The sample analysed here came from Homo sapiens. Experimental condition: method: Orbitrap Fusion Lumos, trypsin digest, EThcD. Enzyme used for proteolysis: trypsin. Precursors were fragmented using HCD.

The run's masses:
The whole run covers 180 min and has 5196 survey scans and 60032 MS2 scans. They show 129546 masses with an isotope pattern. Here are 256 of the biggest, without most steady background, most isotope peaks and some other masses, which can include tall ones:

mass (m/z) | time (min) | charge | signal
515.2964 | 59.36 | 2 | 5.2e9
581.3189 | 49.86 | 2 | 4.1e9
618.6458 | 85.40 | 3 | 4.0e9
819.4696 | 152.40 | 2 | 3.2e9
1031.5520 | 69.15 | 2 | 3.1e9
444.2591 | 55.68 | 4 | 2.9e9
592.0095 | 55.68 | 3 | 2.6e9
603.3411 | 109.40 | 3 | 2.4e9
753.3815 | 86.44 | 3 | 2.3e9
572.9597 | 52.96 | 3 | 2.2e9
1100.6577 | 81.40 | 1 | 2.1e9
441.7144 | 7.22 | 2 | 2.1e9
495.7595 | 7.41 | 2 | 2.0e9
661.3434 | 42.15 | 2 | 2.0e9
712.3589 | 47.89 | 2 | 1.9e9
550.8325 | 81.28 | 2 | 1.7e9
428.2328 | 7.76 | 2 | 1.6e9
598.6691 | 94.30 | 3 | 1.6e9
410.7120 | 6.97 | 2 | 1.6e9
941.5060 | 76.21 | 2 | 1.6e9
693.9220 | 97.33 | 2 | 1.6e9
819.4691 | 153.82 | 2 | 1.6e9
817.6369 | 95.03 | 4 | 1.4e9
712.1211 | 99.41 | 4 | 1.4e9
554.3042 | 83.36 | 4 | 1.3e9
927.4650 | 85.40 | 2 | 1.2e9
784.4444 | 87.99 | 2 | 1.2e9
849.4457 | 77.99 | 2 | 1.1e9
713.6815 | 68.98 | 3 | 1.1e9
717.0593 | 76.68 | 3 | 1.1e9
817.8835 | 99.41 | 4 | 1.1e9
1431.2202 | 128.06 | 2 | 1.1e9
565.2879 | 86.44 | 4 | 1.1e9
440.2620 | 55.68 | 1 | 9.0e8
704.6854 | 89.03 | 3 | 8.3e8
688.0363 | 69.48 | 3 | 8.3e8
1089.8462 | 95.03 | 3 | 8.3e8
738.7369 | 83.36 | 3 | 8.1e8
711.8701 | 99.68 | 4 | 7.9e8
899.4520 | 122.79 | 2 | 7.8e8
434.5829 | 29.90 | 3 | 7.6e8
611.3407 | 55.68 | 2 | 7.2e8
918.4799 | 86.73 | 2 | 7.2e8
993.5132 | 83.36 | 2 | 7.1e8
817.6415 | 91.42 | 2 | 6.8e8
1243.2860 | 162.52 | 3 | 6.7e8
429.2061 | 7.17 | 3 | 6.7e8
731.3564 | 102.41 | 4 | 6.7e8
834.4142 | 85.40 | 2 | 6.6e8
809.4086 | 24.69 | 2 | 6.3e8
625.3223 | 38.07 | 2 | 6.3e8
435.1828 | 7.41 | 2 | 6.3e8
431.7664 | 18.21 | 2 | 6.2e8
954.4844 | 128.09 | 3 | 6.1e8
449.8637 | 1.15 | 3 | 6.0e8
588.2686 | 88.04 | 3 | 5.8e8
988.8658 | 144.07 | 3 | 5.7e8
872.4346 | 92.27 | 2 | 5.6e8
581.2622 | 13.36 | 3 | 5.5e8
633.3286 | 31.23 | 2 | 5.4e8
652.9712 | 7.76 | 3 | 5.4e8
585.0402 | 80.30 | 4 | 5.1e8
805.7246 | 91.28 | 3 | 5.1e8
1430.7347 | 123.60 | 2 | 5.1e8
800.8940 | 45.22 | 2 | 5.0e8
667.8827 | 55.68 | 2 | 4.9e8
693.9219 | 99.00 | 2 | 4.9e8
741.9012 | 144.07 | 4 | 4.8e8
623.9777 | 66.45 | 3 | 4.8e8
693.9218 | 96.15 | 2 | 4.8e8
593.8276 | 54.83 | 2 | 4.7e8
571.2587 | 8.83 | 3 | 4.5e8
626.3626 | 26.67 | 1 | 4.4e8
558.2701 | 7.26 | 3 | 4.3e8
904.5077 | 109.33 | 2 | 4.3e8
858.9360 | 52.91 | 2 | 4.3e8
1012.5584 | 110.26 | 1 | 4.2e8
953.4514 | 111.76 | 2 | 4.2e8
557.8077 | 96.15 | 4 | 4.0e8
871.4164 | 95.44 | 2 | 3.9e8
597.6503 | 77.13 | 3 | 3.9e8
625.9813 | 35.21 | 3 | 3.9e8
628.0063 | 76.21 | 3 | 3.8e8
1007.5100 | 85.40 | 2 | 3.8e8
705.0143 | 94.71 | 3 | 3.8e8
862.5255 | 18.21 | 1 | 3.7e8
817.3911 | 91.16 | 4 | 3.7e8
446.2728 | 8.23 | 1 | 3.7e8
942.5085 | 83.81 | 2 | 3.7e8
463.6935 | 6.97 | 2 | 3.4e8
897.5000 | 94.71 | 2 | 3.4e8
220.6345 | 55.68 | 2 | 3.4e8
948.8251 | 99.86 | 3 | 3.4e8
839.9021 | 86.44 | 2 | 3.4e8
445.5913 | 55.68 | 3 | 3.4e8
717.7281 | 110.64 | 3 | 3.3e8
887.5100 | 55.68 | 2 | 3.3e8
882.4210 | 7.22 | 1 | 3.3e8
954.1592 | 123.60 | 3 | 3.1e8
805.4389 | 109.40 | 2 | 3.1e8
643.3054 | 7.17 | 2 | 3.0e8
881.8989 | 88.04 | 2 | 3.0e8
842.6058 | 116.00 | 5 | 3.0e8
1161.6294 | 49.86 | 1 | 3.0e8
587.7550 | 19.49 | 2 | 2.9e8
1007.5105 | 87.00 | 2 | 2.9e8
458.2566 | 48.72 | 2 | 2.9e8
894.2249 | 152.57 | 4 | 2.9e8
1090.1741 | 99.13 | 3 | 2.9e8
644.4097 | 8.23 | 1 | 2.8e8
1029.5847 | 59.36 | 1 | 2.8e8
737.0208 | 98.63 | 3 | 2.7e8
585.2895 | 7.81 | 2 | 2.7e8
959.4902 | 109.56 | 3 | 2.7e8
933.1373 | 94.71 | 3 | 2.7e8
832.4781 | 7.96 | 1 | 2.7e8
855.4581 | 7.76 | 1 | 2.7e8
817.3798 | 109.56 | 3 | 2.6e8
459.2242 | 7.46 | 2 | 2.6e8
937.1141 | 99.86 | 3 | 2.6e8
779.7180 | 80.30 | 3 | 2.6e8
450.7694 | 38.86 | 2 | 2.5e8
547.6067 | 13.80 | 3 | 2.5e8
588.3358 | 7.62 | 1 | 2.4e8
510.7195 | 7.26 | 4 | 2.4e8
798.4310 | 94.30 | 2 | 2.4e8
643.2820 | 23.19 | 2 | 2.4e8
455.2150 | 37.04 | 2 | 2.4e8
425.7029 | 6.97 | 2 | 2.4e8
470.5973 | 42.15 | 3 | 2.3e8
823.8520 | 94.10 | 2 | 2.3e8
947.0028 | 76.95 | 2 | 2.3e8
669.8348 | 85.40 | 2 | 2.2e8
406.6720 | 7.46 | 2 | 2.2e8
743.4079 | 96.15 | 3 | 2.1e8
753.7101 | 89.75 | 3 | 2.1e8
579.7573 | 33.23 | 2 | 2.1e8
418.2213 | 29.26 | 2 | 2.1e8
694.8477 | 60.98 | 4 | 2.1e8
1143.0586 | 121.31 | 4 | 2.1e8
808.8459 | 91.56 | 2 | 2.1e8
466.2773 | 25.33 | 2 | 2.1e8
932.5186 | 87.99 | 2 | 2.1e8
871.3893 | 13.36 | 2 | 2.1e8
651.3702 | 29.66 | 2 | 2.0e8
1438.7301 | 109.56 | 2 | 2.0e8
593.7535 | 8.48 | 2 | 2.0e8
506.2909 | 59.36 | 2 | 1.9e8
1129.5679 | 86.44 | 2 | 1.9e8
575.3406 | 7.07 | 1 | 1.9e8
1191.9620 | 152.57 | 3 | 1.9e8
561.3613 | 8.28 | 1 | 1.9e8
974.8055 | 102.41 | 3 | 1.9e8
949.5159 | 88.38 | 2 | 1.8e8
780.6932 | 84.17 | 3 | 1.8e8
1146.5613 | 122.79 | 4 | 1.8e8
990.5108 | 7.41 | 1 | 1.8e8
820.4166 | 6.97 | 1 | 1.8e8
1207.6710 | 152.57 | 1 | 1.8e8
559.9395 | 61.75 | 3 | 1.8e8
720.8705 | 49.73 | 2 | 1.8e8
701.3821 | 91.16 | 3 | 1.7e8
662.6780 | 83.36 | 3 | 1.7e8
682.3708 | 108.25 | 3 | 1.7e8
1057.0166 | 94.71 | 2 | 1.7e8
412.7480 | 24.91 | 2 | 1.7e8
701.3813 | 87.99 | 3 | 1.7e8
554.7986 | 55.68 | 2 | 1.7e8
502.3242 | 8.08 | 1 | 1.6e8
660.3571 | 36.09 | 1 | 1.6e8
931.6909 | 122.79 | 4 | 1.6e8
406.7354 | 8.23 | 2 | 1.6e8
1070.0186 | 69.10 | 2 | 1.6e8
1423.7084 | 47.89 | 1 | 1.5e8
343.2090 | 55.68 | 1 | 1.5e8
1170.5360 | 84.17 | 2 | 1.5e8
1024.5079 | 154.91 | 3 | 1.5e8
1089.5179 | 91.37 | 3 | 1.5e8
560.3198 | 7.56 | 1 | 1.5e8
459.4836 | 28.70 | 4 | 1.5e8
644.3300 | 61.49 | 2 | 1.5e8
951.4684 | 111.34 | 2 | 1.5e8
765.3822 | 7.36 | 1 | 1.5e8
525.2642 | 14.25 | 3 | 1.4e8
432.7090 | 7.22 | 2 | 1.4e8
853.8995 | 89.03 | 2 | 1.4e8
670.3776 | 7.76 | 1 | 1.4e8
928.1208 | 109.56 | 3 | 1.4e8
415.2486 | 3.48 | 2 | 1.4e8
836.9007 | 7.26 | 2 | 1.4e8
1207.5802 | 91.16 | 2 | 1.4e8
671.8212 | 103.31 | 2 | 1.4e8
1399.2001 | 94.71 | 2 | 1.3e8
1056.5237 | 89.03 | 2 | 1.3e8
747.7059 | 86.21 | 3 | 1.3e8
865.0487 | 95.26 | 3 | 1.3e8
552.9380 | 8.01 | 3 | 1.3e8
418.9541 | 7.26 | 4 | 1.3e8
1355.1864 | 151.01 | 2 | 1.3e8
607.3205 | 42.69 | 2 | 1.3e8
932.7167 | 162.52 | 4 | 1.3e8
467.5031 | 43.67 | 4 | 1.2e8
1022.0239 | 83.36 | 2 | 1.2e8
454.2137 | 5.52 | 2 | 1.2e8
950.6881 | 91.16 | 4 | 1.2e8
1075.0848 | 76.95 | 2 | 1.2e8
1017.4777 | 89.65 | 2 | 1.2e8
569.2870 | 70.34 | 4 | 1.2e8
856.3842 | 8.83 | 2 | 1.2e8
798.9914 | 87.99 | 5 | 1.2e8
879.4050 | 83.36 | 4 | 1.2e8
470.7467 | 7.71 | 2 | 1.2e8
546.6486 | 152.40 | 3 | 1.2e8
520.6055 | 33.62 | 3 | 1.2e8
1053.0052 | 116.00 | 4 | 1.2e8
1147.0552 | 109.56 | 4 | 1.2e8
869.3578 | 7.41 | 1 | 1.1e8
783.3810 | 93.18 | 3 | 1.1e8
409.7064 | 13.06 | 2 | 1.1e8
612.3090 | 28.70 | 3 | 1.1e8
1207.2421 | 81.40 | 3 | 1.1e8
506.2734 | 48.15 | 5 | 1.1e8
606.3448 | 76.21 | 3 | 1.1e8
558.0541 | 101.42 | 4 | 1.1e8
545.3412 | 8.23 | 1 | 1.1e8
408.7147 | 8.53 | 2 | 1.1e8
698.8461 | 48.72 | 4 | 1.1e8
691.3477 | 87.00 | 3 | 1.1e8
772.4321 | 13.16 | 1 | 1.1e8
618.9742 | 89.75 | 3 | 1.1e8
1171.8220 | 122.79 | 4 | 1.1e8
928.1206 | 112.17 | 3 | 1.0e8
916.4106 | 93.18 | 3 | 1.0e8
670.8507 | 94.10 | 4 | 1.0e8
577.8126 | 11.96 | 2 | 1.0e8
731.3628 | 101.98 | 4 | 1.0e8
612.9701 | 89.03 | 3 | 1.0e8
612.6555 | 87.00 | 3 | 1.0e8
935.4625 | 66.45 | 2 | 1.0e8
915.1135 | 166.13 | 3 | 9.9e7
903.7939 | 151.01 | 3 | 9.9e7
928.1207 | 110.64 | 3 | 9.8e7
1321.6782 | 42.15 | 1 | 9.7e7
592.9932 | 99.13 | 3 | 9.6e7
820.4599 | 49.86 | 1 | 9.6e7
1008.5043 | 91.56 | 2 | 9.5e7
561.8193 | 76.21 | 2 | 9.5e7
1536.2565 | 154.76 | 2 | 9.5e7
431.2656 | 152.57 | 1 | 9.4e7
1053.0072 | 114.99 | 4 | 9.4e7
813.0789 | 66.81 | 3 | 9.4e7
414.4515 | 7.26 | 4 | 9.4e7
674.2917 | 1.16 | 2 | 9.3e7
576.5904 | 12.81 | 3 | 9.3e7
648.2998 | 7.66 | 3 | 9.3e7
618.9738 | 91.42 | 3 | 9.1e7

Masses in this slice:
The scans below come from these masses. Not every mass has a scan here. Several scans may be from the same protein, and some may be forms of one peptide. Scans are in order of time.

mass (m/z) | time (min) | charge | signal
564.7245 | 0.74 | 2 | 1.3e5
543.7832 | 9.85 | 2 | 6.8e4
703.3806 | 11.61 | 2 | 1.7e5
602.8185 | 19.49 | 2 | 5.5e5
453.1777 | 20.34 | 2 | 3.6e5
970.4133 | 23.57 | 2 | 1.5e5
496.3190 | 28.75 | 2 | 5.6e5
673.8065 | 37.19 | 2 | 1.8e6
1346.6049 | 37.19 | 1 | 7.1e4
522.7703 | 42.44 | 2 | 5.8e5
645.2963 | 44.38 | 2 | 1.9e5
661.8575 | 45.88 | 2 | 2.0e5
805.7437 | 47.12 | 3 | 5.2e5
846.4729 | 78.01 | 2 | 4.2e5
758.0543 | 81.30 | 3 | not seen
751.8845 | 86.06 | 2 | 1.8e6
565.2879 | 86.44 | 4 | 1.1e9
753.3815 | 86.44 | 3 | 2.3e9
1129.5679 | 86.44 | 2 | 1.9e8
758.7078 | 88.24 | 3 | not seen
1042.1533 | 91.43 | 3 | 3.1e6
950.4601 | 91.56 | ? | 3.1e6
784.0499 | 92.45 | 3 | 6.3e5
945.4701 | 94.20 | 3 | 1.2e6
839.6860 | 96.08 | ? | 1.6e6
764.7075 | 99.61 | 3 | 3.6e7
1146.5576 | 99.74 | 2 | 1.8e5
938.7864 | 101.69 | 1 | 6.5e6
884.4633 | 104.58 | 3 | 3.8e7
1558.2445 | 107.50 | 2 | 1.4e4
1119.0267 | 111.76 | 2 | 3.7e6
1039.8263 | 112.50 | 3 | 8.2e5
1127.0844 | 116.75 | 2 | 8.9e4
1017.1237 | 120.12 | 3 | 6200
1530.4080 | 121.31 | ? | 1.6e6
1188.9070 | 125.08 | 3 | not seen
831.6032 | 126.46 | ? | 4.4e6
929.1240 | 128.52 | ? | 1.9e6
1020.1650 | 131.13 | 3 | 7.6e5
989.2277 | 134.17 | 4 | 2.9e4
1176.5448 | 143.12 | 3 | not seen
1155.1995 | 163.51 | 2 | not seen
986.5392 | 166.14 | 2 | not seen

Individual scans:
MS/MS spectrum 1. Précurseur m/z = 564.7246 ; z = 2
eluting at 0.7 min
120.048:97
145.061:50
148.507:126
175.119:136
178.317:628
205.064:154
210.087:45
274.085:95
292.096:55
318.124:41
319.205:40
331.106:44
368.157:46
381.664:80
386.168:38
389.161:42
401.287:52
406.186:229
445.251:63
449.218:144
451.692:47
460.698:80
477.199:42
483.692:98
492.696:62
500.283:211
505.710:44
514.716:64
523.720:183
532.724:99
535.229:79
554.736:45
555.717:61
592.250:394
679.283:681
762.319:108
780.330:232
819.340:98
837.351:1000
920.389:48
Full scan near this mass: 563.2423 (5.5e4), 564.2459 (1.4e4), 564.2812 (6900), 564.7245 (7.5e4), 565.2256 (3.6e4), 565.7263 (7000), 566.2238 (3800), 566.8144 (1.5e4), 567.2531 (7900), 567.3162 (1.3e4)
Interpretation: GSM(+15.99)GTSGEAC(+57.02)R, 99%
From: Basement membrane-specific heparan sulfate proteoglycan core protein (HSPG2, P98160)
Fragment assignments:
* 175.119 = y1
* 406.186 = y3
* 535.229 = y4
* 592.250 = y5
* 679.283 = y6
* 780.330 = y7
* 837.351 = y8
* 492.696 = y9++
* 145.061 = b2
* 292.096 = b3
* 318.124 = y2-NH3
* 389.161 = y3-NH3
* 762.319 = y7-H2O
* 381.664 = y7-H2O++
* 819.340 = y8-H2O
* 920.389 = y9-CH4SO
* 460.698 = y9-CH4SO++
* 483.692 = y9-H2O++
* 274.085 = b3-H2O
* 331.106 = b4-H2O
* 386.168 = b5-CH4SO
* 532.724 = precursor-CH4SO++
* 555.717 = precursor-H2O++
* 205.064 = int. M(+15.99)G

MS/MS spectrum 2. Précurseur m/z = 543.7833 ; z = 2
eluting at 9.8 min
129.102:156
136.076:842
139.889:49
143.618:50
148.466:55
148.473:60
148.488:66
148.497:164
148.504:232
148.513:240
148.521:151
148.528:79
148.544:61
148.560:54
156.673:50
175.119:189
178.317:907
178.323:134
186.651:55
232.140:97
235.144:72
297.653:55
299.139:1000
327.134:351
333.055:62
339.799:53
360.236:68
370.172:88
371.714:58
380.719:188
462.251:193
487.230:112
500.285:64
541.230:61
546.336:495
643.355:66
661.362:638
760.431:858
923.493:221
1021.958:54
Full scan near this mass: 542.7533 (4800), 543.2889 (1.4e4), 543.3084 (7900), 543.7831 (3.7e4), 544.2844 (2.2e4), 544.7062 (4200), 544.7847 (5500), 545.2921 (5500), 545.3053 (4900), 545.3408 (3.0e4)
Interpretation: YYVDSVKGR, 99%
From: Immunoglobulin heavy variable 3-7 (IGHV3-7, P01780)
Fragment assignments:
* 175.119 = y1
* 232.140 = y2
* 360.236 = y3
* 546.336 = y5
* 661.362 = y6
* 760.431 = y7
* 380.719 = y7++
* 923.493 = y8
* 462.251 = y8++
* 327.134 = b2
* 541.230 = b4
* 643.355 = y6-H2O
* 371.714 = y7-H2O++
* 299.139 = a2
* 136.076 = Y immonium

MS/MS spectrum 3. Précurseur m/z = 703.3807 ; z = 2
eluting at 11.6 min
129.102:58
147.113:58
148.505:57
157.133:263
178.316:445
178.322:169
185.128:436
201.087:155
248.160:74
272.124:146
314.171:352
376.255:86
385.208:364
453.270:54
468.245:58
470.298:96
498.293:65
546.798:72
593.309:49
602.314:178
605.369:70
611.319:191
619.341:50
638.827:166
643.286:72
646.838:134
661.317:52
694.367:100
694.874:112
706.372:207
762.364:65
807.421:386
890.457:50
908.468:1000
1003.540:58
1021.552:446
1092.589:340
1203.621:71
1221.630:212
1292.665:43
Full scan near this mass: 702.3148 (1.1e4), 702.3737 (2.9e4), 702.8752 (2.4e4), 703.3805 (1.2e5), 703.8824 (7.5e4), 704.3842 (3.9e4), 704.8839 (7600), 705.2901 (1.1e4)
Interpretation: LAEALTTSQN(+0.98)KTK, 90%; else LAEALTTSQ(+0.98)NKTK, 5%
Same sequence; the site is what is uncertain.
From: Inter-alpha-trypsin inhibitor heavy chain H4 (ITIH4, Q3T052, Bos taurus), a common contaminant
Fragment assignments, taking the likeliest candidate:
* 147.113 = y1
* 248.160 = y2
* 376.255 = y3
* 619.341 = y5
* 706.372 = y6
* 807.421 = y7
* 908.468 = y8
* 1021.552 = y9
* 1092.589 = y10
* 546.798 = y10++
* 1221.630 = y11
* 611.319 = y11++
* 1292.665 = y12
* 646.838 = y12++
* 185.128 = b2
* 314.171 = b3
* 385.208 = b4
* 498.293 = b5
* 129.102 = y1-H2O
* 602.314 = y5-NH3
* 890.457 = y8-H2O
* 1003.540 = y9-H2O
* 1203.621 = y11-H2O
* 157.133 = a2
* 470.298 = a5
* 201.087 = int. AE
* 272.124 = int. AEA

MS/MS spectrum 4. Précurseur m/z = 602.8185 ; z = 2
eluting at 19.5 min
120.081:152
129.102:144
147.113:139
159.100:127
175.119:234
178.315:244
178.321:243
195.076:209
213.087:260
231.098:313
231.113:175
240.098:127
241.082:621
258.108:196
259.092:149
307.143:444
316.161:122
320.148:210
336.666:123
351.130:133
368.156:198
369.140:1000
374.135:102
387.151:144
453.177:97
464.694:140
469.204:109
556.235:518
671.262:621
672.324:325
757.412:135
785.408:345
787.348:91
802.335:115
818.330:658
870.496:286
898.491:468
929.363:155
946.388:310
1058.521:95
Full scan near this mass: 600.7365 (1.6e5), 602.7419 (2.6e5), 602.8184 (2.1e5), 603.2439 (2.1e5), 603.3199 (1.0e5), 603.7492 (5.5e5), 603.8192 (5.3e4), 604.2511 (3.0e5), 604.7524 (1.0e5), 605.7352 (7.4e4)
Interpretation: RC(+57.02)INQLLC(+57.02)K, 99%
From: Selenoprotein P (SELENOP, P49908)
Fragment assignments:
* 147.113 = y1
* 307.143 = y2
* 672.324 = b5
* 336.666 = b5++
* 785.408 = b6
* 898.491 = b7
* 1058.521 = b8
* 129.102 = y1-H2O
* 757.412 = a6
* 870.496 = a7

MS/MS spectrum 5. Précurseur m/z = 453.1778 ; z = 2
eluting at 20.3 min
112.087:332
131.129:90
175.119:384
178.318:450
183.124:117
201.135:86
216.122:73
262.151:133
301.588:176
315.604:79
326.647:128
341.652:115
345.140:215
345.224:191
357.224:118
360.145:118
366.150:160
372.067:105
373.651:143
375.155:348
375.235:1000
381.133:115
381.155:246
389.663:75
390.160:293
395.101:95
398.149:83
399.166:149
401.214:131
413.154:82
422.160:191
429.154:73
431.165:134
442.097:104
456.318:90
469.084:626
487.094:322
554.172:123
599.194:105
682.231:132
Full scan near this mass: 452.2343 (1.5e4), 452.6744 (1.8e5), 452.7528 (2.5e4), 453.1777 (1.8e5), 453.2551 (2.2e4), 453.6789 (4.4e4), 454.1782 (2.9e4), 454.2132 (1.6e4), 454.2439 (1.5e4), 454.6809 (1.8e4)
Interpretation: no peptide assigned

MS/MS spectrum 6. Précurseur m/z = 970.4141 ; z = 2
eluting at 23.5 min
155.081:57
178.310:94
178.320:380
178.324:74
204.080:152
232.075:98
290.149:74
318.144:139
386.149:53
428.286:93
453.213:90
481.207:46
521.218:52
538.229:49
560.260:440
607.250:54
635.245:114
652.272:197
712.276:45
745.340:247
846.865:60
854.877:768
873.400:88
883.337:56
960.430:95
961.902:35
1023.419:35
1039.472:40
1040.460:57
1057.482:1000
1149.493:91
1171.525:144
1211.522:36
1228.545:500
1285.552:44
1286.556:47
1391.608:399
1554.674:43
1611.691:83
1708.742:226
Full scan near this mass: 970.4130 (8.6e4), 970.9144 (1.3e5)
Interpretation: C(+57.02)APGYYGNPSQGQPC(+57.02)QR, 99%
From: Basement membrane-specific heparan sulfate proteoglycan core protein (HSPG2, P98160)
Fragment assignments:
* 560.260 = y4
* 745.340 = y6
* 873.400 = y7
* 960.430 = y8
* 1057.482 = y9
* 1171.525 = y10
* 1228.545 = y11
* 1391.608 = y12
* 1554.674 = y13
* 1611.691 = y14
* 1708.742 = y15
* 854.877 = y15++
* 232.075 = b2
* 386.149 = b4
* 712.276 = b6
* 883.337 = b8
* 1039.472 = y9-H2O
* 1040.460 = y9-NH3
* 1211.522 = y11-NH3
* 204.080 = a2
* 961.902 = precursor-NH3++
* 155.081 = int. PG
* 318.144 = int. PGY
* 481.207 = int. PGYY
* 538.229 = int. PGYYG
* 652.272 = int. PGYYGN

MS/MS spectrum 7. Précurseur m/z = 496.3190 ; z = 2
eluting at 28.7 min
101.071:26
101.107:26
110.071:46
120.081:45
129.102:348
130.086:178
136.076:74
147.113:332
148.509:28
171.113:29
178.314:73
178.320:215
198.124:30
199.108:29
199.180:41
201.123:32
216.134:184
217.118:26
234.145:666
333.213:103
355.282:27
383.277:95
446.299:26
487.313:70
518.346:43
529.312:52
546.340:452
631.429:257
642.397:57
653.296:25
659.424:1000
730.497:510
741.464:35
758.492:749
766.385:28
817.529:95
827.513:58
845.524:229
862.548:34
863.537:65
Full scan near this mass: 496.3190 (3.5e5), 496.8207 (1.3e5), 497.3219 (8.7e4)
Interpretation: LLRYLVSK, 75%
Fragment assignments:
* 147.113 = y1
* 234.145 = y2
* 333.213 = y3
* 446.299 = y4
* 383.277 = b3
* 546.340 = b4
* 659.424 = b5
* 758.492 = b6
* 845.524 = b7
* 129.102 = y1-H2O
* 130.086 = y1-NH3
* 216.134 = y2-H2O
* 217.118 = y2-NH3
* 529.312 = b4-NH3
* 642.397 = b5-NH3
* 741.464 = b6-NH3
* 827.513 = b7-H2O
* 199.180 = a2
* 355.282 = a3
* 518.346 = a4
* 631.429 = a5
* 730.497 = a6
* 817.529 = a7
* 487.313 = precursor-H2O++
* 101.107 = K immonium
* 136.076 = Y immonium

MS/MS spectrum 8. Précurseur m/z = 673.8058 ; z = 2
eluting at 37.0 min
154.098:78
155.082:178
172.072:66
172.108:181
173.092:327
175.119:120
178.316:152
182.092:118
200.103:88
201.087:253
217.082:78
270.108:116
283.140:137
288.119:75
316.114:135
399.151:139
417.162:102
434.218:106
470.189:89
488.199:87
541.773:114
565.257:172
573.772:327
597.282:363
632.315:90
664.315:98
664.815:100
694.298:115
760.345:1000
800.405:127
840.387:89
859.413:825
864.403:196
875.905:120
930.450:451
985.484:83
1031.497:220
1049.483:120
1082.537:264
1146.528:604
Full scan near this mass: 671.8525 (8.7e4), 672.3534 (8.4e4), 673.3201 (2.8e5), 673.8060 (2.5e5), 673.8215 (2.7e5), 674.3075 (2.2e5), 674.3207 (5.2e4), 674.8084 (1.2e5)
Interpretation: AEDTAVYYC(+57.02)VR, 99%
From: Probable non-functional immunoglobulin heavy variable 3-35 (IGHV3-35, A0A0C4DH35)
Fragment assignments:
* 175.119 = y1
* 434.218 = y3
* 597.282 = y4
* 760.345 = y5
* 859.413 = y6
* 930.450 = y7
* 1031.497 = y8
* 1146.528 = y9
* 573.772 = y9++
* 201.087 = b2
* 316.114 = b3
* 417.162 = b4
* 488.199 = b5
* 565.257 = y9-NH3++
* 399.151 = b4-H2O
* 470.189 = b5-H2O
* 173.092 = a2
* 288.119 = a3
* 217.082 = int. DT

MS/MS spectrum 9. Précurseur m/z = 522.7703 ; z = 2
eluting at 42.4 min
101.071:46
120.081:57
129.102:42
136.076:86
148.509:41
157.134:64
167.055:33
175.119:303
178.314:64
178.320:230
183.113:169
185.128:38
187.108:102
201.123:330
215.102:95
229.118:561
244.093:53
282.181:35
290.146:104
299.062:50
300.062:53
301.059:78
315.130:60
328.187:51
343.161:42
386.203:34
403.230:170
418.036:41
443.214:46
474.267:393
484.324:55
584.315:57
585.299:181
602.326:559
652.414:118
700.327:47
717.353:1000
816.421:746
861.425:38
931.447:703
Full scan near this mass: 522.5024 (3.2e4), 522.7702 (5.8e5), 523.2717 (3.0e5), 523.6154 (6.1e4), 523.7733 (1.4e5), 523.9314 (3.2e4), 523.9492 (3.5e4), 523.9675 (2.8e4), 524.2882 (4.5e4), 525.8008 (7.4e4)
Interpretation: LDVDQALN(+0.98)R, 99%
From: Sex hormone-binding globulin (SHBG, P04278)
Fragment assignments:
* 175.119 = y1
* 290.146 = y2
* 403.230 = y3
* 474.267 = y4
* 602.326 = y5
* 717.353 = y6
* 816.421 = y7
* 931.447 = y8
* 229.118 = b2
* 328.187 = b3
* 443.214 = b4
* 386.203 = y3-NH3
* 585.299 = y5-NH3
* 700.327 = y6-NH3
* 201.123 = a2
* 157.134 = int. AL-CO
* 185.128 = int. AL
* 187.108 = int. DV-CO
* 215.102 = int. DV
* 244.093 = int. DQ
* 315.130 = int. DQA
* 343.161 = int. VDQ
* 101.071 = Q immonium

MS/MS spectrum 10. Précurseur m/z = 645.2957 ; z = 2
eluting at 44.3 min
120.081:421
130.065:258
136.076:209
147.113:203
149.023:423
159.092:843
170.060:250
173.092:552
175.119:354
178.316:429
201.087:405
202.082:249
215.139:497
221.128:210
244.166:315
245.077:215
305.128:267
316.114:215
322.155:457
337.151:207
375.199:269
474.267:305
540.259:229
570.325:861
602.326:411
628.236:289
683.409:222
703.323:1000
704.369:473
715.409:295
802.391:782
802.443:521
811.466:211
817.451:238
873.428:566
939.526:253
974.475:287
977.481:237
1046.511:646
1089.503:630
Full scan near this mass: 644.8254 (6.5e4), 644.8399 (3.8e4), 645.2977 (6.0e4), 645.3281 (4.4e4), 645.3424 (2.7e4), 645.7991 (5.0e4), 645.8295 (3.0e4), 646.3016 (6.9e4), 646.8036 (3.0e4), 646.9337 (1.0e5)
Relative to scan 8, the neutral mass is about 57.02 Da lighter. Recurring here: scan 8's b2, b3 and y1. Moved by the same mass: that scan's y4 to 540.259, y5 to 703.323, y6 to 802.391, y7 to 873.428, y8 to 974.475.
Interpretation: AEDTAVYYCVR, 99%
From: Probable non-functional immunoglobulin heavy variable 3-35 (IGHV3-35, A0A0C4DH35)
Fragment assignments:
* 175.119 = y1
* 540.259 = y4
* 703.323 = y5
* 802.391 = y6
* 873.428 = y7
* 974.475 = y8
* 1089.503 = y9
* 201.087 = b2
* 316.114 = b3
* 173.092 = a2
* 136.076 = Y immonium

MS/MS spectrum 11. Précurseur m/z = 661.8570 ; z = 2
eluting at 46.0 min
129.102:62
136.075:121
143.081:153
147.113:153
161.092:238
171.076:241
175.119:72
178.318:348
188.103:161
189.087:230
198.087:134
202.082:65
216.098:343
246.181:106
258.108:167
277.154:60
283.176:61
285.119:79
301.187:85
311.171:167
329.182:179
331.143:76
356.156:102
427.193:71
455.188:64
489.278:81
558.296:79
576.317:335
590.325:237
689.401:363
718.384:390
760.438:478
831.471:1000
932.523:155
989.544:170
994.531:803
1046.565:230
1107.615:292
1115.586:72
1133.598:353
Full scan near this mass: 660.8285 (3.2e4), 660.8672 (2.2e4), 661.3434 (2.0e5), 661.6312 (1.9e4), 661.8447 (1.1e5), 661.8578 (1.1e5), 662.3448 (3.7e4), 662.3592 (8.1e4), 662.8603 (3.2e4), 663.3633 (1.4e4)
Interpretation: NTLYLQTNSLR, 99%
From: Probable non-functional immunoglobulin heavy variable 3-35 (IGHV3-35, A0A0C4DH35)
Fragment assignments:
* 175.119 = y1
* 489.278 = y4
* 590.325 = y5
* 718.384 = y6
* 831.471 = y7
* 994.531 = y8
* 1107.615 = y9
* 216.098 = b2
* 329.182 = b3
* 198.087 = b2-H2O
* 311.171 = b3-H2O
* 188.103 = a2
* 301.187 = a3
* 202.082 = int. NS
* 277.154 = int. LY
* 136.075 = Y immonium
Another precursor seems to contribute: STSGGTAALGC(+57.02)LVK (2+, m/z 661.34): y1 147.113, b2 189.087, y2 246.181, y5 576.317, y6 689.401, y7 760.438, y9 932.523, y10 989.544, y11 1046.565, y12 1133.598

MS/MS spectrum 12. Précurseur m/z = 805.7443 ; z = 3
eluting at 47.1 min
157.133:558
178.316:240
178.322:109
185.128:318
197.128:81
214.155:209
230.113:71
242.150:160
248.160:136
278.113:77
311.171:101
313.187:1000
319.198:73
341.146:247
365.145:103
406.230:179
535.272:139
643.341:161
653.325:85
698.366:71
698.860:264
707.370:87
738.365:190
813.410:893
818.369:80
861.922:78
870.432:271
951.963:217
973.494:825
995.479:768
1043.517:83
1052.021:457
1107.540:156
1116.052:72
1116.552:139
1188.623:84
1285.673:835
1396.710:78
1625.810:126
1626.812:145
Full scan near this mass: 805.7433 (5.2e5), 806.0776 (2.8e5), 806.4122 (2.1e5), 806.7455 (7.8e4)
Interpretation: IQALSLC(+71.04)SDQQSHLEFRVNR, 35%
From: Vitamin K-dependent protein S (PROS1, P07225), if the peptide is right
Fragment assignments:
* 1285.673 = y10
* 643.341 = y10++
* 707.370 = y11++
* 951.963 = y15++
* 995.479 = y16++
* 1052.021 = y17++
* 242.150 = b2
* 313.187 = b3
* 1396.710 = y11-NH3
* 698.366 = y11-H2O++
* 698.860 = y11-NH3++
* 1043.517 = y17-NH3++
* 870.432 = b8-NH3
* 214.155 = a2
* 157.133 = int. AL-CO
* 185.128 = int. AL

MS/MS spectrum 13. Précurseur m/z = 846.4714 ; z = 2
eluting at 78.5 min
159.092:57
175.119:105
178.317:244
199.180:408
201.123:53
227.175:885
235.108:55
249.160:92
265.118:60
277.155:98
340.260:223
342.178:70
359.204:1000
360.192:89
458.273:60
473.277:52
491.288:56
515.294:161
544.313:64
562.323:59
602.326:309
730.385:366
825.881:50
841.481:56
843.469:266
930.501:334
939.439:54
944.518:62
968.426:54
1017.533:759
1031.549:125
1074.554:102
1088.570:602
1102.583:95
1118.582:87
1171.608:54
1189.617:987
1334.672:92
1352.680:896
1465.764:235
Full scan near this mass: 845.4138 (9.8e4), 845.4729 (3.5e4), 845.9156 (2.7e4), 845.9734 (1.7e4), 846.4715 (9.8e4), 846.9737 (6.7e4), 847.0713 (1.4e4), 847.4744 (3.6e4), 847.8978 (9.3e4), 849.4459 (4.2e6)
Interpretation: unassigned

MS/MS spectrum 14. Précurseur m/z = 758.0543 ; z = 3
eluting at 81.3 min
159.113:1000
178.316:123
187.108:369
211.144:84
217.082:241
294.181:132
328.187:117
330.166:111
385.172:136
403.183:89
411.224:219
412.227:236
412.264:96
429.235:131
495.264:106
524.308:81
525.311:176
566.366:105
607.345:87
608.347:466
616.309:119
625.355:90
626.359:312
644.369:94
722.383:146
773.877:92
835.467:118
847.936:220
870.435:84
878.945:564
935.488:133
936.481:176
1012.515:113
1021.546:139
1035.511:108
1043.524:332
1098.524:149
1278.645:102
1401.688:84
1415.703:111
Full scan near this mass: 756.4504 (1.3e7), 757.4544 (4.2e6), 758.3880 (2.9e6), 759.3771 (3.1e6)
Interpretation: not identified

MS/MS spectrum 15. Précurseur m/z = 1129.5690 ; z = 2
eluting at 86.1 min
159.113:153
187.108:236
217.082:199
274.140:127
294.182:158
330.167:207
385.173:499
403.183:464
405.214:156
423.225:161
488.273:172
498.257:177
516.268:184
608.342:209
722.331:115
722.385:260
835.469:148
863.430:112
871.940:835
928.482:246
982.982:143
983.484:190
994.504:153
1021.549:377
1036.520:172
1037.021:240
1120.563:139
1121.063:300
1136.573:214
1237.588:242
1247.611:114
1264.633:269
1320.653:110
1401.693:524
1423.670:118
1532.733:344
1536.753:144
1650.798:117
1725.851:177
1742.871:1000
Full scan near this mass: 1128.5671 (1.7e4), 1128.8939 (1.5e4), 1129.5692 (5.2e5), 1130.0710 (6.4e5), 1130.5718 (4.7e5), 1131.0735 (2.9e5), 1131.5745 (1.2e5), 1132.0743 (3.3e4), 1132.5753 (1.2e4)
Interpretation: SVSELPIMHQDWLNGKEFK, 99%
Fragment assignments:
* 294.182 = y2
* 423.225 = y3
* 608.342 = y5
* 722.385 = y6
* 835.469 = y7
* 1021.549 = y8
* 1136.573 = y9
* 1264.633 = y10
* 1401.693 = y11
* 1532.733 = y12
* 1742.871 = y14
* 871.940 = y14++
* 928.482 = y15++
* 1036.520 = y17++
* 187.108 = b2
* 274.140 = b3
* 403.183 = b4
* 516.268 = b5
* 994.504 = b9
* 1237.588 = b11
* 1423.670 = b12
* 1536.753 = b13
* 1650.798 = b14
* 982.982 = b17++
* 405.214 = y3-H2O
* 1247.611 = y10-NH3
* 1725.851 = y14-NH3
* 863.430 = y14-NH3++
* 385.173 = b4-H2O
* 498.257 = b5-H2O
* 159.113 = a2
* 488.273 = a5
* 1120.563 = precursor-H2O++
* 1121.063 = precursor-NH3++
* 217.082 = int. SE
* 330.167 = int. SEL
* 722.331 = int. PIMHQD
* 983.484 = b17++ isotope
* 1037.021 = y17++ isotope

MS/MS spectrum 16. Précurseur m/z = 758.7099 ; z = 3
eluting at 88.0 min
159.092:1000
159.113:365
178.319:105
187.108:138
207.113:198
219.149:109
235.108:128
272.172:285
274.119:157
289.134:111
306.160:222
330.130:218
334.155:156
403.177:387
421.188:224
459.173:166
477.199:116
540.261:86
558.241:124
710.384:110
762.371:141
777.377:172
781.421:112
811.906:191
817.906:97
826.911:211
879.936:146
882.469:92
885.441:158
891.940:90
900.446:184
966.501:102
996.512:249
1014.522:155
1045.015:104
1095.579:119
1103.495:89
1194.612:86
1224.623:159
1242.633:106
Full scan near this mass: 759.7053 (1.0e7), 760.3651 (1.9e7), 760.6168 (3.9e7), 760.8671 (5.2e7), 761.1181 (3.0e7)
Interpretation: unknown

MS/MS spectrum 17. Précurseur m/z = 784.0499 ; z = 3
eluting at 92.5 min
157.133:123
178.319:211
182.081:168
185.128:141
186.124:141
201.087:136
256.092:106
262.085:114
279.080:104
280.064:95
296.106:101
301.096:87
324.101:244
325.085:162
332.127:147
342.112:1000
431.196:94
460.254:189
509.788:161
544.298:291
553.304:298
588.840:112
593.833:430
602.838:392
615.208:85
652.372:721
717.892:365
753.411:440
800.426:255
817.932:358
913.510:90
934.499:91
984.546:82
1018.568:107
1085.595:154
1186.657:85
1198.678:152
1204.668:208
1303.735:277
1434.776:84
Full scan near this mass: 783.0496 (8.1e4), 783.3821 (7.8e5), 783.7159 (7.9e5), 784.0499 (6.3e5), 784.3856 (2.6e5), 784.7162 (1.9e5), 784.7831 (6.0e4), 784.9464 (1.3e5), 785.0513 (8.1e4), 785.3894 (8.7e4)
Interpretation: LAGKPTHINVSVVM(+15.99)AEADGTC(+57.02)Y picked at isotope +1, 50%; else LAGKP(+15.99)THINVSVVMAEADGTC(+57.02)Y picked at isotope +1, 5%
Same sequence; the site is what is uncertain.
From: Immunoglobulin alpha-2 heavy chain (P0DOX2), if the peptide is right
Fragment assignments, taking the likeliest candidate:
* 182.081 = y1
* 342.112 = y2
* 615.208 = y5
* 185.128 = b2
* 324.101 = y2-H2O
* 157.133 = a2

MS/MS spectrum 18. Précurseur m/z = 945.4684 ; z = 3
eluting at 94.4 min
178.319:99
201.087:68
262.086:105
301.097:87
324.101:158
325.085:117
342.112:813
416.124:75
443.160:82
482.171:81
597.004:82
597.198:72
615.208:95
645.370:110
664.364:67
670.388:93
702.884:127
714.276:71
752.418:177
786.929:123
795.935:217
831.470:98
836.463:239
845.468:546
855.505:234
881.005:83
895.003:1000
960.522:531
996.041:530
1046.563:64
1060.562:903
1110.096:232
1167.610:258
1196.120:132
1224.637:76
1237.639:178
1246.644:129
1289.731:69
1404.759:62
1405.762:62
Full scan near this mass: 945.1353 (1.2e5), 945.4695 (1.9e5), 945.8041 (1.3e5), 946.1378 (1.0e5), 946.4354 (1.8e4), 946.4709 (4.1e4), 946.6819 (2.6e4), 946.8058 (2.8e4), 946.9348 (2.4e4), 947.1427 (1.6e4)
Interpretation: TIDRLAGKPTHINVSVVM(+15.99)AEADGTC(+57.02)Y, 60%
From: Immunoglobulin alpha-2 heavy chain (P0DOX2), if the peptide is right
Fragment assignments:
* 342.112 = y2
* 443.160 = y3
* 615.208 = y5
* 670.388 = b6
* 855.505 = b8
* 324.101 = y2-H2O
* 482.171 = y4-H2O
* 597.198 = y5-H2O

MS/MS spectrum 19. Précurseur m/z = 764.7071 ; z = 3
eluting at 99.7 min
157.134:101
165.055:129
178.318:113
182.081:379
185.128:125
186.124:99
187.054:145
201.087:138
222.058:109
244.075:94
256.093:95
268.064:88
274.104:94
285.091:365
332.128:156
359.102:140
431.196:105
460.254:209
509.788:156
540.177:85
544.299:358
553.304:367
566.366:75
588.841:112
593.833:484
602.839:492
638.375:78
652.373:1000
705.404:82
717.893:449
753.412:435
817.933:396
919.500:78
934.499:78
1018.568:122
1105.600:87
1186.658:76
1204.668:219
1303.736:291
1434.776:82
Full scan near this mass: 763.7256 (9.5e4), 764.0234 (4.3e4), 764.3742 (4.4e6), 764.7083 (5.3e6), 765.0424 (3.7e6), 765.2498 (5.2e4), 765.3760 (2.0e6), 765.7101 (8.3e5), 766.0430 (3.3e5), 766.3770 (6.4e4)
Interpretation: LAGKPTHINVSVVM(+15.99)AEADGTCY, 60%
From: Immunoglobulin alpha-2 heavy chain (P0DOX2), if the peptide is right
Fragment assignments:
* 182.081 = y1
* 285.091 = y2
* 185.128 = b2
* 705.404 = b7
* 540.177 = y5-H2O
* 157.134 = a2

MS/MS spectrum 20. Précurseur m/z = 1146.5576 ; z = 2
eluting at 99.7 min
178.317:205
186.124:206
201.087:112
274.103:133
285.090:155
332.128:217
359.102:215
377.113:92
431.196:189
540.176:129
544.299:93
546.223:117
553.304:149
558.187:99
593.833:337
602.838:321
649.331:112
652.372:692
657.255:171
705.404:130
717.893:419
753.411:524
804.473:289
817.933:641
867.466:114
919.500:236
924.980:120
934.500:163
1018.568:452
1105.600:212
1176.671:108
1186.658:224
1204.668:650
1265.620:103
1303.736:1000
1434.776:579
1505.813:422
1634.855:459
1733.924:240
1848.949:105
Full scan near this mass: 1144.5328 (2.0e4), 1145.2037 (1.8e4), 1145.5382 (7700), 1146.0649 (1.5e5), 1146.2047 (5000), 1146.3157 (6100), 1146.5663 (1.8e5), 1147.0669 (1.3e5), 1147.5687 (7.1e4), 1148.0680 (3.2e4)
Interpretation: LAGKPTHINVSVVM(+15.99)AEADGTCY, 60%
From: Immunoglobulin alpha-2 heavy chain (P0DOX2), if the peptide is right
Fragment assignments:
* 285.090 = y2
* 558.187 = y5
* 705.404 = b7
* 540.176 = y5-H2O

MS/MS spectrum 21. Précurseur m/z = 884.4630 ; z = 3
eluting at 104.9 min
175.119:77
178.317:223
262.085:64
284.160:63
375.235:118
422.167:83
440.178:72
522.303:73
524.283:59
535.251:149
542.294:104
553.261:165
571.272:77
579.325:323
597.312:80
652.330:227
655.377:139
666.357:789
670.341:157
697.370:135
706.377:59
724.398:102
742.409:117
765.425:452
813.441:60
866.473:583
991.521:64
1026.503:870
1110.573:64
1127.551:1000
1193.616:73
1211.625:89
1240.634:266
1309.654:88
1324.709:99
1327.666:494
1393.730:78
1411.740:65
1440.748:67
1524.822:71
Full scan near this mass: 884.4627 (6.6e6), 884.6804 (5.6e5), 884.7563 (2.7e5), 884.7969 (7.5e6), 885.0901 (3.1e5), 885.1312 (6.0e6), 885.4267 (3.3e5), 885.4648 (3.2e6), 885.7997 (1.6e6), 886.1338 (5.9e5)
Interpretation: none found

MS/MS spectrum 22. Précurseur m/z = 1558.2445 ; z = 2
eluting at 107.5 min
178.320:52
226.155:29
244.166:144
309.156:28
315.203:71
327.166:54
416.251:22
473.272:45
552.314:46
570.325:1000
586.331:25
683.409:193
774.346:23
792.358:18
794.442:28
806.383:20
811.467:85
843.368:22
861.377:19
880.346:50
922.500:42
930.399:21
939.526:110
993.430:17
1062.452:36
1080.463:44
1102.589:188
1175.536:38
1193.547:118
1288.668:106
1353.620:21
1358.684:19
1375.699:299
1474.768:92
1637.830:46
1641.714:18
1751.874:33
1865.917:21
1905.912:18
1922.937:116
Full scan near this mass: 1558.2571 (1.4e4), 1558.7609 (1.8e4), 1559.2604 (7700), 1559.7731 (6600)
Interpretation: VTISC(+57.02)SGSSSNIGNNYVSWYQQLPGTAPK, 98%
From: Immunoglobulin lambda variable 1-51 (IGLV1-51, P01701)
Fragment assignments:
* 244.166 = y2
* 315.203 = y3
* 416.251 = y4
* 473.272 = y5
* 570.325 = y6
* 683.409 = y7
* 811.467 = y8
* 939.526 = y9
* 1102.589 = y10
* 1288.668 = y11
* 1375.699 = y12
* 1474.768 = y13
* 1637.830 = y14
* 1751.874 = y15
* 1865.917 = y16
* 1922.937 = y17
* 792.358 = b8
* 1080.463 = b11
* 1193.547 = b12
* 1641.714 = b16
* 226.155 = y2-H2O
* 552.314 = y6-H2O
* 794.442 = y8-NH3
* 922.500 = y9-NH3
* 1358.684 = y12-NH3
* 1905.912 = y17-NH3
* 774.346 = b8-H2O
* 861.377 = b9-H2O
* 1062.452 = b11-H2O
* 1175.536 = b12-H2O
* 327.166 = int. PGTA

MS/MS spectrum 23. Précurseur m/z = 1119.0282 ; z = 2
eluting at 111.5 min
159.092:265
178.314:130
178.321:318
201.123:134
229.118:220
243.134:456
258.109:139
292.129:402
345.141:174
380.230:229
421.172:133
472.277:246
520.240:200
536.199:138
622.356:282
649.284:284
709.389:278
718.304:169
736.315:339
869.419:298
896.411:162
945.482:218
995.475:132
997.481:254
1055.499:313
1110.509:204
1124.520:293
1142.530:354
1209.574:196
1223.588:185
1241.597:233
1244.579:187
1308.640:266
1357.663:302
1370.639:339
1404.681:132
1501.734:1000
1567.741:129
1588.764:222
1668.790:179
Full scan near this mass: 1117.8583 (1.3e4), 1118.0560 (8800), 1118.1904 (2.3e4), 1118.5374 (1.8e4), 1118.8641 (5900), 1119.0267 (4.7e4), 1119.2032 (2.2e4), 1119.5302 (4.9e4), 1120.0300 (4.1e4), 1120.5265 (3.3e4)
Interpretation: LDYQESPPGKEISC(+57.02)WSVEL, 90%
From: Inter-alpha-trypsin inhibitor heavy chain H4 (ITIH4, Q3T052, Bos taurus), a common contaminant
Fragment assignments:
* 1404.681 = y12
* 1501.734 = y13
* 1588.764 = y14
* 229.118 = b2
* 520.240 = b4
* 649.284 = b5
* 736.315 = b6
* 1244.579 = b11
* 1357.663 = b12
* 243.134 = y2-H2O
* 718.304 = b6-H2O
* 201.123 = a2
* 1110.509 = precursor-NH3++
* 258.109 = int. QE
* 292.129 = int. YQ
* 345.141 = int. QES
* 380.230 = int. PPGK
* 421.172 = int. YQE
* 536.199 = int. DYQE
* 622.356 = int. PPGKEI
* 159.092 = W immonium

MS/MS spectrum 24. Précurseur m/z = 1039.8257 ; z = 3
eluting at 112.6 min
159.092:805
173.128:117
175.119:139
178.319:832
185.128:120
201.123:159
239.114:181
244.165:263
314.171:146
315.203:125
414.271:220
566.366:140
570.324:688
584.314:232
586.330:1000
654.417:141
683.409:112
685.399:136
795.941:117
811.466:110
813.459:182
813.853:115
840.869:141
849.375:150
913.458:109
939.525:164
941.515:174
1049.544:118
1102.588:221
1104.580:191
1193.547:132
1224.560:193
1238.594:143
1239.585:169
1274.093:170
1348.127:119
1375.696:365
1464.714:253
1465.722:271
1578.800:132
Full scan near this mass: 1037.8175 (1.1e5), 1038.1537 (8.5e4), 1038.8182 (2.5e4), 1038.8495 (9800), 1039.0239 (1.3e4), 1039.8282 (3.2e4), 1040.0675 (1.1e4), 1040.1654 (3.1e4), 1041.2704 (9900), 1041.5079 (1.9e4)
Interpretation: VTISC(+57.02)SGSSSNIGNN(+0.98)YVSWYQQLPGTAPK picked at isotope +1, 45%; else VTISC(+57.02)SGSSSNIGN(+0.98)NYVSWYQQLPGTAPK picked at isotope +1, 35%; else VTISC(+57.02)SGSSSNIGN(+0.98)N(+0.98)YVSWYQQLPGTAPK, 5%
Deamidation and a 13C precursor both add about 1 Da.
From: Immunoglobulin lambda variable 1-51 (IGLV1-51, P01701)
Fragment assignments, taking the likeliest candidate:
* 244.165 = y2
* 315.203 = y3
* 570.324 = y6
* 683.409 = y7
* 811.466 = y8
* 939.525 = y9
* 1102.588 = y10
* 1375.696 = y12
* 201.123 = b2
* 1193.547 = b12
* 173.128 = a2
* 159.092 = W immonium

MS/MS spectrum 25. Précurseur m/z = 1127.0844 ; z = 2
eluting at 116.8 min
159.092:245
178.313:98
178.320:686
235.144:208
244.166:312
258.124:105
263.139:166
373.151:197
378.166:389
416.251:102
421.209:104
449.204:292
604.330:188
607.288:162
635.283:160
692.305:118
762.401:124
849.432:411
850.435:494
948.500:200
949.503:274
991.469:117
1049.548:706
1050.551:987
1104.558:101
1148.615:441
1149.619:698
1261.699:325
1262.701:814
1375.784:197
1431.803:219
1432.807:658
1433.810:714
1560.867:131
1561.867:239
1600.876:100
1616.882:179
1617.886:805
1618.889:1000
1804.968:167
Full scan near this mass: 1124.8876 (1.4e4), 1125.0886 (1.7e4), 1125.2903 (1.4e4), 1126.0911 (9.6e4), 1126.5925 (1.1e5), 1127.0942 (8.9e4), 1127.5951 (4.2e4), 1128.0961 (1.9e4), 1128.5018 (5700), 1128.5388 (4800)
Interpretation: DDRIETYVRTIQSTLGAEGK picked at isotope +1, 25%; else IFC(+57.02)GDVGQNRFEEVDLILK picked at isotope +1, 25%
The evidence is split between these peptides.
Fragment assignments, taking the likeliest candidate:
* 762.401 = y8

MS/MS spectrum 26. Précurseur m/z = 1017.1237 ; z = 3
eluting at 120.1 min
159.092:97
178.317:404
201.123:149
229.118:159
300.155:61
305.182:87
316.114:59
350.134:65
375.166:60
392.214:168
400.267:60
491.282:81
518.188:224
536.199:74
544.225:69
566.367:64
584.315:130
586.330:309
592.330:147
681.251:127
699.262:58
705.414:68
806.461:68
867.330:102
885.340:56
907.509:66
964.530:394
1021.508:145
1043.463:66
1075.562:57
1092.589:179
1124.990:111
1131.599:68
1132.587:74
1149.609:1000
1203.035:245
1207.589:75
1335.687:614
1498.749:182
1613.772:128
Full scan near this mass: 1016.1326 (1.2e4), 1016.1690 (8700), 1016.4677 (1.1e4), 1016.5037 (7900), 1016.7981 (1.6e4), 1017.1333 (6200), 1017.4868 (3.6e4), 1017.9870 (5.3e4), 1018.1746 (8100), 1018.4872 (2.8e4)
Interpretation: VEAEDVGVYYC(+57.02)MQQREYPYTFGGGTK picked at isotope +2, 90%
Fragment assignments:
* 305.182 = y3
* 1043.463 = y17++
* 1124.990 = y18++
* 1203.035 = y20++
* 229.118 = b2
* 300.155 = b3
* 544.225 = b5
* 1613.772 = y14-H2O
* 201.123 = a2

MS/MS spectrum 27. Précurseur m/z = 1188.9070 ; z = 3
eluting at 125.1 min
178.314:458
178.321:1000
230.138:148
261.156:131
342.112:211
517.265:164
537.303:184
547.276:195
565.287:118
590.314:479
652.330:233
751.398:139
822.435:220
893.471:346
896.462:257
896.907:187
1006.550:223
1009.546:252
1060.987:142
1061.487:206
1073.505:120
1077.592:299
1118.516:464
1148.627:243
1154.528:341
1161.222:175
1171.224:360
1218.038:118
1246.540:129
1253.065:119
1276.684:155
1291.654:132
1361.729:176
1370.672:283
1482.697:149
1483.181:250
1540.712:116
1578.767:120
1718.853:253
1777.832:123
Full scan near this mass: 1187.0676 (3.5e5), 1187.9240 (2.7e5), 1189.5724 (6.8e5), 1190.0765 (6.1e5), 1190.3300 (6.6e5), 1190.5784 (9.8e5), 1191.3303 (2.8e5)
Interpretation: SDTSGHFQRLLISLSQ(+0.98)GNRDESTNVDMSLAQR picked at isotope +1, 20%; else SDTSGHFQ(+0.98)RLLISLSQGNRDESTNVDMSLAQR picked at isotope +1, 15%; else SDTSGHFQRLLISLSQGNRDESTN(+0.98)VDMSLAQR picked at isotope +1, 5%; else SDTSGHFQRLLISLSQGN(+0.98)RDESTNVDMSLAQR picked at isotope +1, 5%
From: Annexin A11 (ANXA11, P50995), if the peptide is right
Fragment assignments, taking the likeliest candidate:
* 517.265 = y9++
* 896.907 = y16++
* 1061.487 = y19++
* 1578.767 = y28-NH3++

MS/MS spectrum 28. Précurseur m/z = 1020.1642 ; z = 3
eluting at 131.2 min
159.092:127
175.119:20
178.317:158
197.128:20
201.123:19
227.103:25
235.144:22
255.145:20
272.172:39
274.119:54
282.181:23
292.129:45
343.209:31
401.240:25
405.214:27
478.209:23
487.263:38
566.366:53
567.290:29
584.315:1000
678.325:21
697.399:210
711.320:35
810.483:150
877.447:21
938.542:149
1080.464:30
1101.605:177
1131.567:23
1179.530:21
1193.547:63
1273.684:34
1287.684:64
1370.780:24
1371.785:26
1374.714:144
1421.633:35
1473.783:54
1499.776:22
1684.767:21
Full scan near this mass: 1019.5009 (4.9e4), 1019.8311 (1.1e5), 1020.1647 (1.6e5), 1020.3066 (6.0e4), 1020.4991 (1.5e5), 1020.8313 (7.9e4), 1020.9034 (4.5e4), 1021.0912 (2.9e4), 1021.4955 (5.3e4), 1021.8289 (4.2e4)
Interpretation: VTISCSGSSSNIGNNYVSWYQQLPGTAPK, 40%
From: Immunoglobulin lambda variable 1-51 (IGLV1-51, P01701), if the peptide is right
Fragment assignments:
* 201.123 = b2
* 401.240 = b4
* 1193.547 = b13
* 1421.633 = b15
* 159.092 = W immonium

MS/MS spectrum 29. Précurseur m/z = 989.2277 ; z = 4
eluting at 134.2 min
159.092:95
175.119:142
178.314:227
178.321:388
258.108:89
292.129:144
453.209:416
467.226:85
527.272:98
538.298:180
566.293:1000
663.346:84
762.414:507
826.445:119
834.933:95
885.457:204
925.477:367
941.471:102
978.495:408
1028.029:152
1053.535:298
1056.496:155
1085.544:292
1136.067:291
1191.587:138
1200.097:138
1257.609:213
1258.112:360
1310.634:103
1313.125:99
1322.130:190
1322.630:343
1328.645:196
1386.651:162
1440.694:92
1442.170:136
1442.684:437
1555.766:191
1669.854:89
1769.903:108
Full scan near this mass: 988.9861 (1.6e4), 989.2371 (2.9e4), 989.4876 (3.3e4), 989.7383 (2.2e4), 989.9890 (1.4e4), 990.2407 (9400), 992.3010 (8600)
Interpretation: VSEHIPVYQQEEN(+0.98)QTDVWTLLNGSKDDFLIYDR picked at isotope +1, 85%
From: Selenoprotein P (SELENOP, P49908)
Fragment assignments:
* 175.119 = y1
* 826.445 = y6
* 941.471 = y7
* 1056.496 = y8
* 1328.645 = y11
* 1442.684 = y12
* 1555.766 = y13
* 834.933 = y14++
* 1769.903 = y15
* 885.457 = y15++
* 978.495 = y16++
* 1028.029 = y17++
* 1085.544 = y18++
* 1136.067 = y19++
* 1200.097 = y20++
* 1257.609 = y21++
* 1322.130 = y22++
* 1386.651 = y23++
* 453.209 = b4
* 566.293 = b5
* 663.346 = b6
* 762.414 = b7
* 925.477 = b8
* 1053.535 = b9
* 527.272 = b9++
* 1310.634 = b11
* 1313.125 = b22++
* 1191.587 = y20-NH3++
* 1442.170 = y24-NH3++
* 1440.694 = b25-NH3++
* 538.298 = a5
* 258.108 = int. QE
* 292.129 = int. YQ
* 467.226 = int. SEHI
* 159.092 = W immonium
* 1258.112 = y21++ isotope
* 1322.630 = y22++ isotope

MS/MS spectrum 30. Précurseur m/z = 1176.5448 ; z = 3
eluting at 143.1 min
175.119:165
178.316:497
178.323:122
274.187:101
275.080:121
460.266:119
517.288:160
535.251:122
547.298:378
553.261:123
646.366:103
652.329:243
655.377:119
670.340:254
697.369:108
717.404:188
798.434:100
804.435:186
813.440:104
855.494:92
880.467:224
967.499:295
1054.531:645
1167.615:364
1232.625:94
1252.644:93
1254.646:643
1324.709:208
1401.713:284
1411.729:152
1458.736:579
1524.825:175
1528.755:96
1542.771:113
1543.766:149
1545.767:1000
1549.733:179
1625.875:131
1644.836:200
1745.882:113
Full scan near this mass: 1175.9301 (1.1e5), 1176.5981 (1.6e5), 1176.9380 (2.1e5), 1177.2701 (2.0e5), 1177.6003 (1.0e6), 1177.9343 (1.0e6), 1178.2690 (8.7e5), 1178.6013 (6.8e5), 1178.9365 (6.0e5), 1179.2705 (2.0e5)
Interpretation: NC(+57.02)GVNC(+57.02)SGDVFTALIGEIASPN(+0.98)YPKPYPENSR, 25%; else NC(+57.02)GVN(+0.98)C(+57.02)SGDVFTALIGEIASPNYPKPYPENSR, 10%; else NC(+57.02)GVNC(+57.02)SGDVFTALIGEIASPNYPKPYPEN(+0.98)SR, 5%
From: Complement C1s subcomponent (C1S, P09871), if the peptide is right
Fragment assignments, taking the likeliest candidate:
* 175.119 = y1
* 1549.733 = y13
* 275.080 = b2
* 1232.625 = y10-H2O

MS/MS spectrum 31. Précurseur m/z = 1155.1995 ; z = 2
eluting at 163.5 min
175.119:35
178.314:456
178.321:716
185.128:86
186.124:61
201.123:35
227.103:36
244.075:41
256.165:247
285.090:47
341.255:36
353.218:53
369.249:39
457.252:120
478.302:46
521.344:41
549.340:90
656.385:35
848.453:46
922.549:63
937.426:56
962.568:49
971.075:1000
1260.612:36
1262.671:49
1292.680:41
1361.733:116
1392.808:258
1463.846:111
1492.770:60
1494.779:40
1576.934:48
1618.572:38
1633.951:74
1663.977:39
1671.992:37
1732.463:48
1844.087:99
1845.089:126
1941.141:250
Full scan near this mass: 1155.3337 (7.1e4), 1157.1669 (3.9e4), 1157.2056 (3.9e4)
Interpretation: ALALPPLGLAPLLNLWAKPQGR, 99%
From: Sex hormone-binding globulin (SHBG, P04278)
Fragment assignments:
* 175.119 = y1
* 457.252 = y4
* 656.385 = y6
* 1392.808 = y12
* 1463.846 = y13
* 1576.934 = y14
* 1633.951 = y15
* 1844.087 = y17
* 922.549 = y17++
* 1941.141 = y18
* 971.075 = y18++
* 185.128 = b2
* 256.165 = b3
* 369.249 = b4
* 962.568 = y18-NH3++
* 341.255 = a4
* 478.302 = int. PPLGL
* 549.340 = int. PPLGLA
* 1845.089 = y17 isotope

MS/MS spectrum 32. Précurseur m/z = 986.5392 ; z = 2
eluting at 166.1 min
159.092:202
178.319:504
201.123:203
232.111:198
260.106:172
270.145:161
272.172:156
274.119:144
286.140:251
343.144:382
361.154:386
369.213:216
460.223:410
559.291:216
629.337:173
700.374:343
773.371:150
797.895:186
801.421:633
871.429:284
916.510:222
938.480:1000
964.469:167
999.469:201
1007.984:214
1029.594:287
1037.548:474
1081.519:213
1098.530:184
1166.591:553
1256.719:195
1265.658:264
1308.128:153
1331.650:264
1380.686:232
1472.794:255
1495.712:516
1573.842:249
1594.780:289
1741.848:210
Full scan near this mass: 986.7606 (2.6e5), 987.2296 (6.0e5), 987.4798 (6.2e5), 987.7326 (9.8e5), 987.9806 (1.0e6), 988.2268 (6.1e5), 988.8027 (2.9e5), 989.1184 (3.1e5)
Interpretation: AVN(+0.98)ITSENLIDDVVSLIR, 75%
From: Complement component C9 (C9, P02748), if the peptide is right
Fragment assignments:
* 916.510 = y8
* 1029.594 = y9
* 1256.719 = y11
* 1472.794 = y13
* 1573.842 = y14
* 286.140 = b3

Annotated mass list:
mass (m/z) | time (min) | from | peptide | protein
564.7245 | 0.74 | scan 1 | GSM(+15.99)GTSGEAC(+57.02)R | HSPG2
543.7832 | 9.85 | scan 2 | YYVDSVKGR | IGHV3-7
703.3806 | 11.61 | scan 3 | LAEALTTSQN(+0.98)KTK (site uncertain) | ITIH4 of Bos taurus, a contaminant
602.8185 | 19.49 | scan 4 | RC(+57.02)INQLLC(+57.02)K | SELENOP
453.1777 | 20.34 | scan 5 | unknown | -
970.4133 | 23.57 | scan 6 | C(+57.02)APGYYGNPSQGQPC(+57.02)QR | HSPG2
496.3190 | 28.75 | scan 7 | LLRYLVSK (uncertain) | -
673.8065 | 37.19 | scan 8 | AEDTAVYYC(+57.02)VR | IGHV3-35
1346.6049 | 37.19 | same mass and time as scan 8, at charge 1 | AEDTAVYYC(+57.02)VR | IGHV3-35
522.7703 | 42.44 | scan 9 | LDVDQALN(+0.98)R | SHBG
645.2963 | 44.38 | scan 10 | AEDTAVYYCVR | IGHV3-35
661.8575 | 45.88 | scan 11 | NTLYLQTNSLR | IGHV3-35
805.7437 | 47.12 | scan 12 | IQALSLC(+71.04)SDQQSHLEFRVNR (only a guess) | PROS1, if the peptide is right
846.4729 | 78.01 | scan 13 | unknown | -
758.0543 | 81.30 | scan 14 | unknown | -
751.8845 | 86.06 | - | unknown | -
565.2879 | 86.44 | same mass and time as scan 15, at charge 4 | SVSELPIMHQDWLNGKEFK | -
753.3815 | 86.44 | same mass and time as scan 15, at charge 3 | SVSELPIMHQDWLNGKEFK | -
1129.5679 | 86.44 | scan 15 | SVSELPIMHQDWLNGKEFK | -
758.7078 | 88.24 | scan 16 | unknown | -
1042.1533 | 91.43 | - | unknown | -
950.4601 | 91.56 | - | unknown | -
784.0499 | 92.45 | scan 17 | LAGKPTHINVSVVM(+15.99)AEADGTC(+57.02)Y picked at isotope +1 (uncertain) | Immunoglobulin alpha-2 heavy chain (P0DOX2), if the peptide is right
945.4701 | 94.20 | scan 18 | TIDRLAGKPTHINVSVVM(+15.99)AEADGTC(+57.02)Y (uncertain) | Immunoglobulin alpha-2 heavy chain (P0DOX2), if the peptide is right
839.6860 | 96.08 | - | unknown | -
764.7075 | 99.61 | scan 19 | LAGKPTHINVSVVM(+15.99)AEADGTCY (uncertain) | Immunoglobulin alpha-2 heavy chain (P0DOX2), if the peptide is right
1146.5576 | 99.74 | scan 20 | LAGKPTHINVSVVM(+15.99)AEADGTCY (uncertain) | Immunoglobulin alpha-2 heavy chain (P0DOX2), if the peptide is right
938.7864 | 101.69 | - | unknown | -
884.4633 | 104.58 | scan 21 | unknown | -
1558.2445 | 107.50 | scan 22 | VTISC(+57.02)SGSSSNIGNNYVSWYQQLPGTAPK | IGLV1-51
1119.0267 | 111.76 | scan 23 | LDYQESPPGKEISC(+57.02)WSVEL | ITIH4 of Bos taurus, a contaminant
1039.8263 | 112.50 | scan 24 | VTISC(+57.02)SGSSSNIGNN(+0.98)YVSWYQQLPGTAPK picked at isotope +1 (uncertain) | IGLV1-51
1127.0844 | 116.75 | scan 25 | DDRIETYVRTIQSTLGAEGK picked at isotope +1 (only a guess) | -
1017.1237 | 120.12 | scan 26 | VEAEDVGVYYC(+57.02)MQQREYPYTFGGGTK picked at isotope +2 | -
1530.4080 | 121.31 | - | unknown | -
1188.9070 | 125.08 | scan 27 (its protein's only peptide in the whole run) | SDTSGHFQRLLISLSQ(+0.98)GNRDESTNVDMSLAQR picked at isotope +1 (only a guess) | ANXA11, if the peptide is right (rests on one peptide)
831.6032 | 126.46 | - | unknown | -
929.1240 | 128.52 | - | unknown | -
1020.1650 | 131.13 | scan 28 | VTISCSGSSSNIGNNYVSWYQQLPGTAPK (only a guess) | IGLV1-51, if the peptide is right
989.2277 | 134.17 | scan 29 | VSEHIPVYQQEEN(+0.98)QTDVWTLLNGSKDDFLIYDR picked at isotope +1 | SELENOP
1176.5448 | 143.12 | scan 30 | NC(+57.02)GVNC(+57.02)SGDVFTALIGEIASPN(+0.98)YPKPYPENSR (only a guess) | C1S, if the peptide is right
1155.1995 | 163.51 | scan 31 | ALALPPLGLAPLLNLWAKPQGR | SHBG
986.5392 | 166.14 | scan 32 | AVN(+0.98)ITSENLIDDVVSLIR (uncertain) | C9, if the peptide is right

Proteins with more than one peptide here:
- Scans 1 and 6: 2 peptides of Basement membrane-specific heparan sulfate proteoglycan core protein (HSPG2, P98160). These scans cover residues 883-893 and 1249-1265 of its 4391 residues.
- Scans 3 and 23: 2 peptides of Inter-alpha-trypsin inhibitor heavy chain H4 (ITIH4, Q3T052, Bos taurus), a common contaminant. These scans cover residues 199-211 and 898-916 of its 916 residues.
- Scans 4 and 29: 2 peptides of Selenoprotein P (SELENOP, P49908). These scans cover residues 107-139 and 280-288 of its 381 residues.
- Scans 8, 10 and 11: 2 peptides of Probable non-functional immunoglobulin heavy variable 3-35 (IGHV3-35, A0A0C4DH35). These scans cover residues 96-117 of its 117 residues.
- Scans 9 and 31: 2 peptides of Sex hormone-binding globulin (SHBG, P04278). These scans cover residues 325-346 and 373-381 of its 402 residues.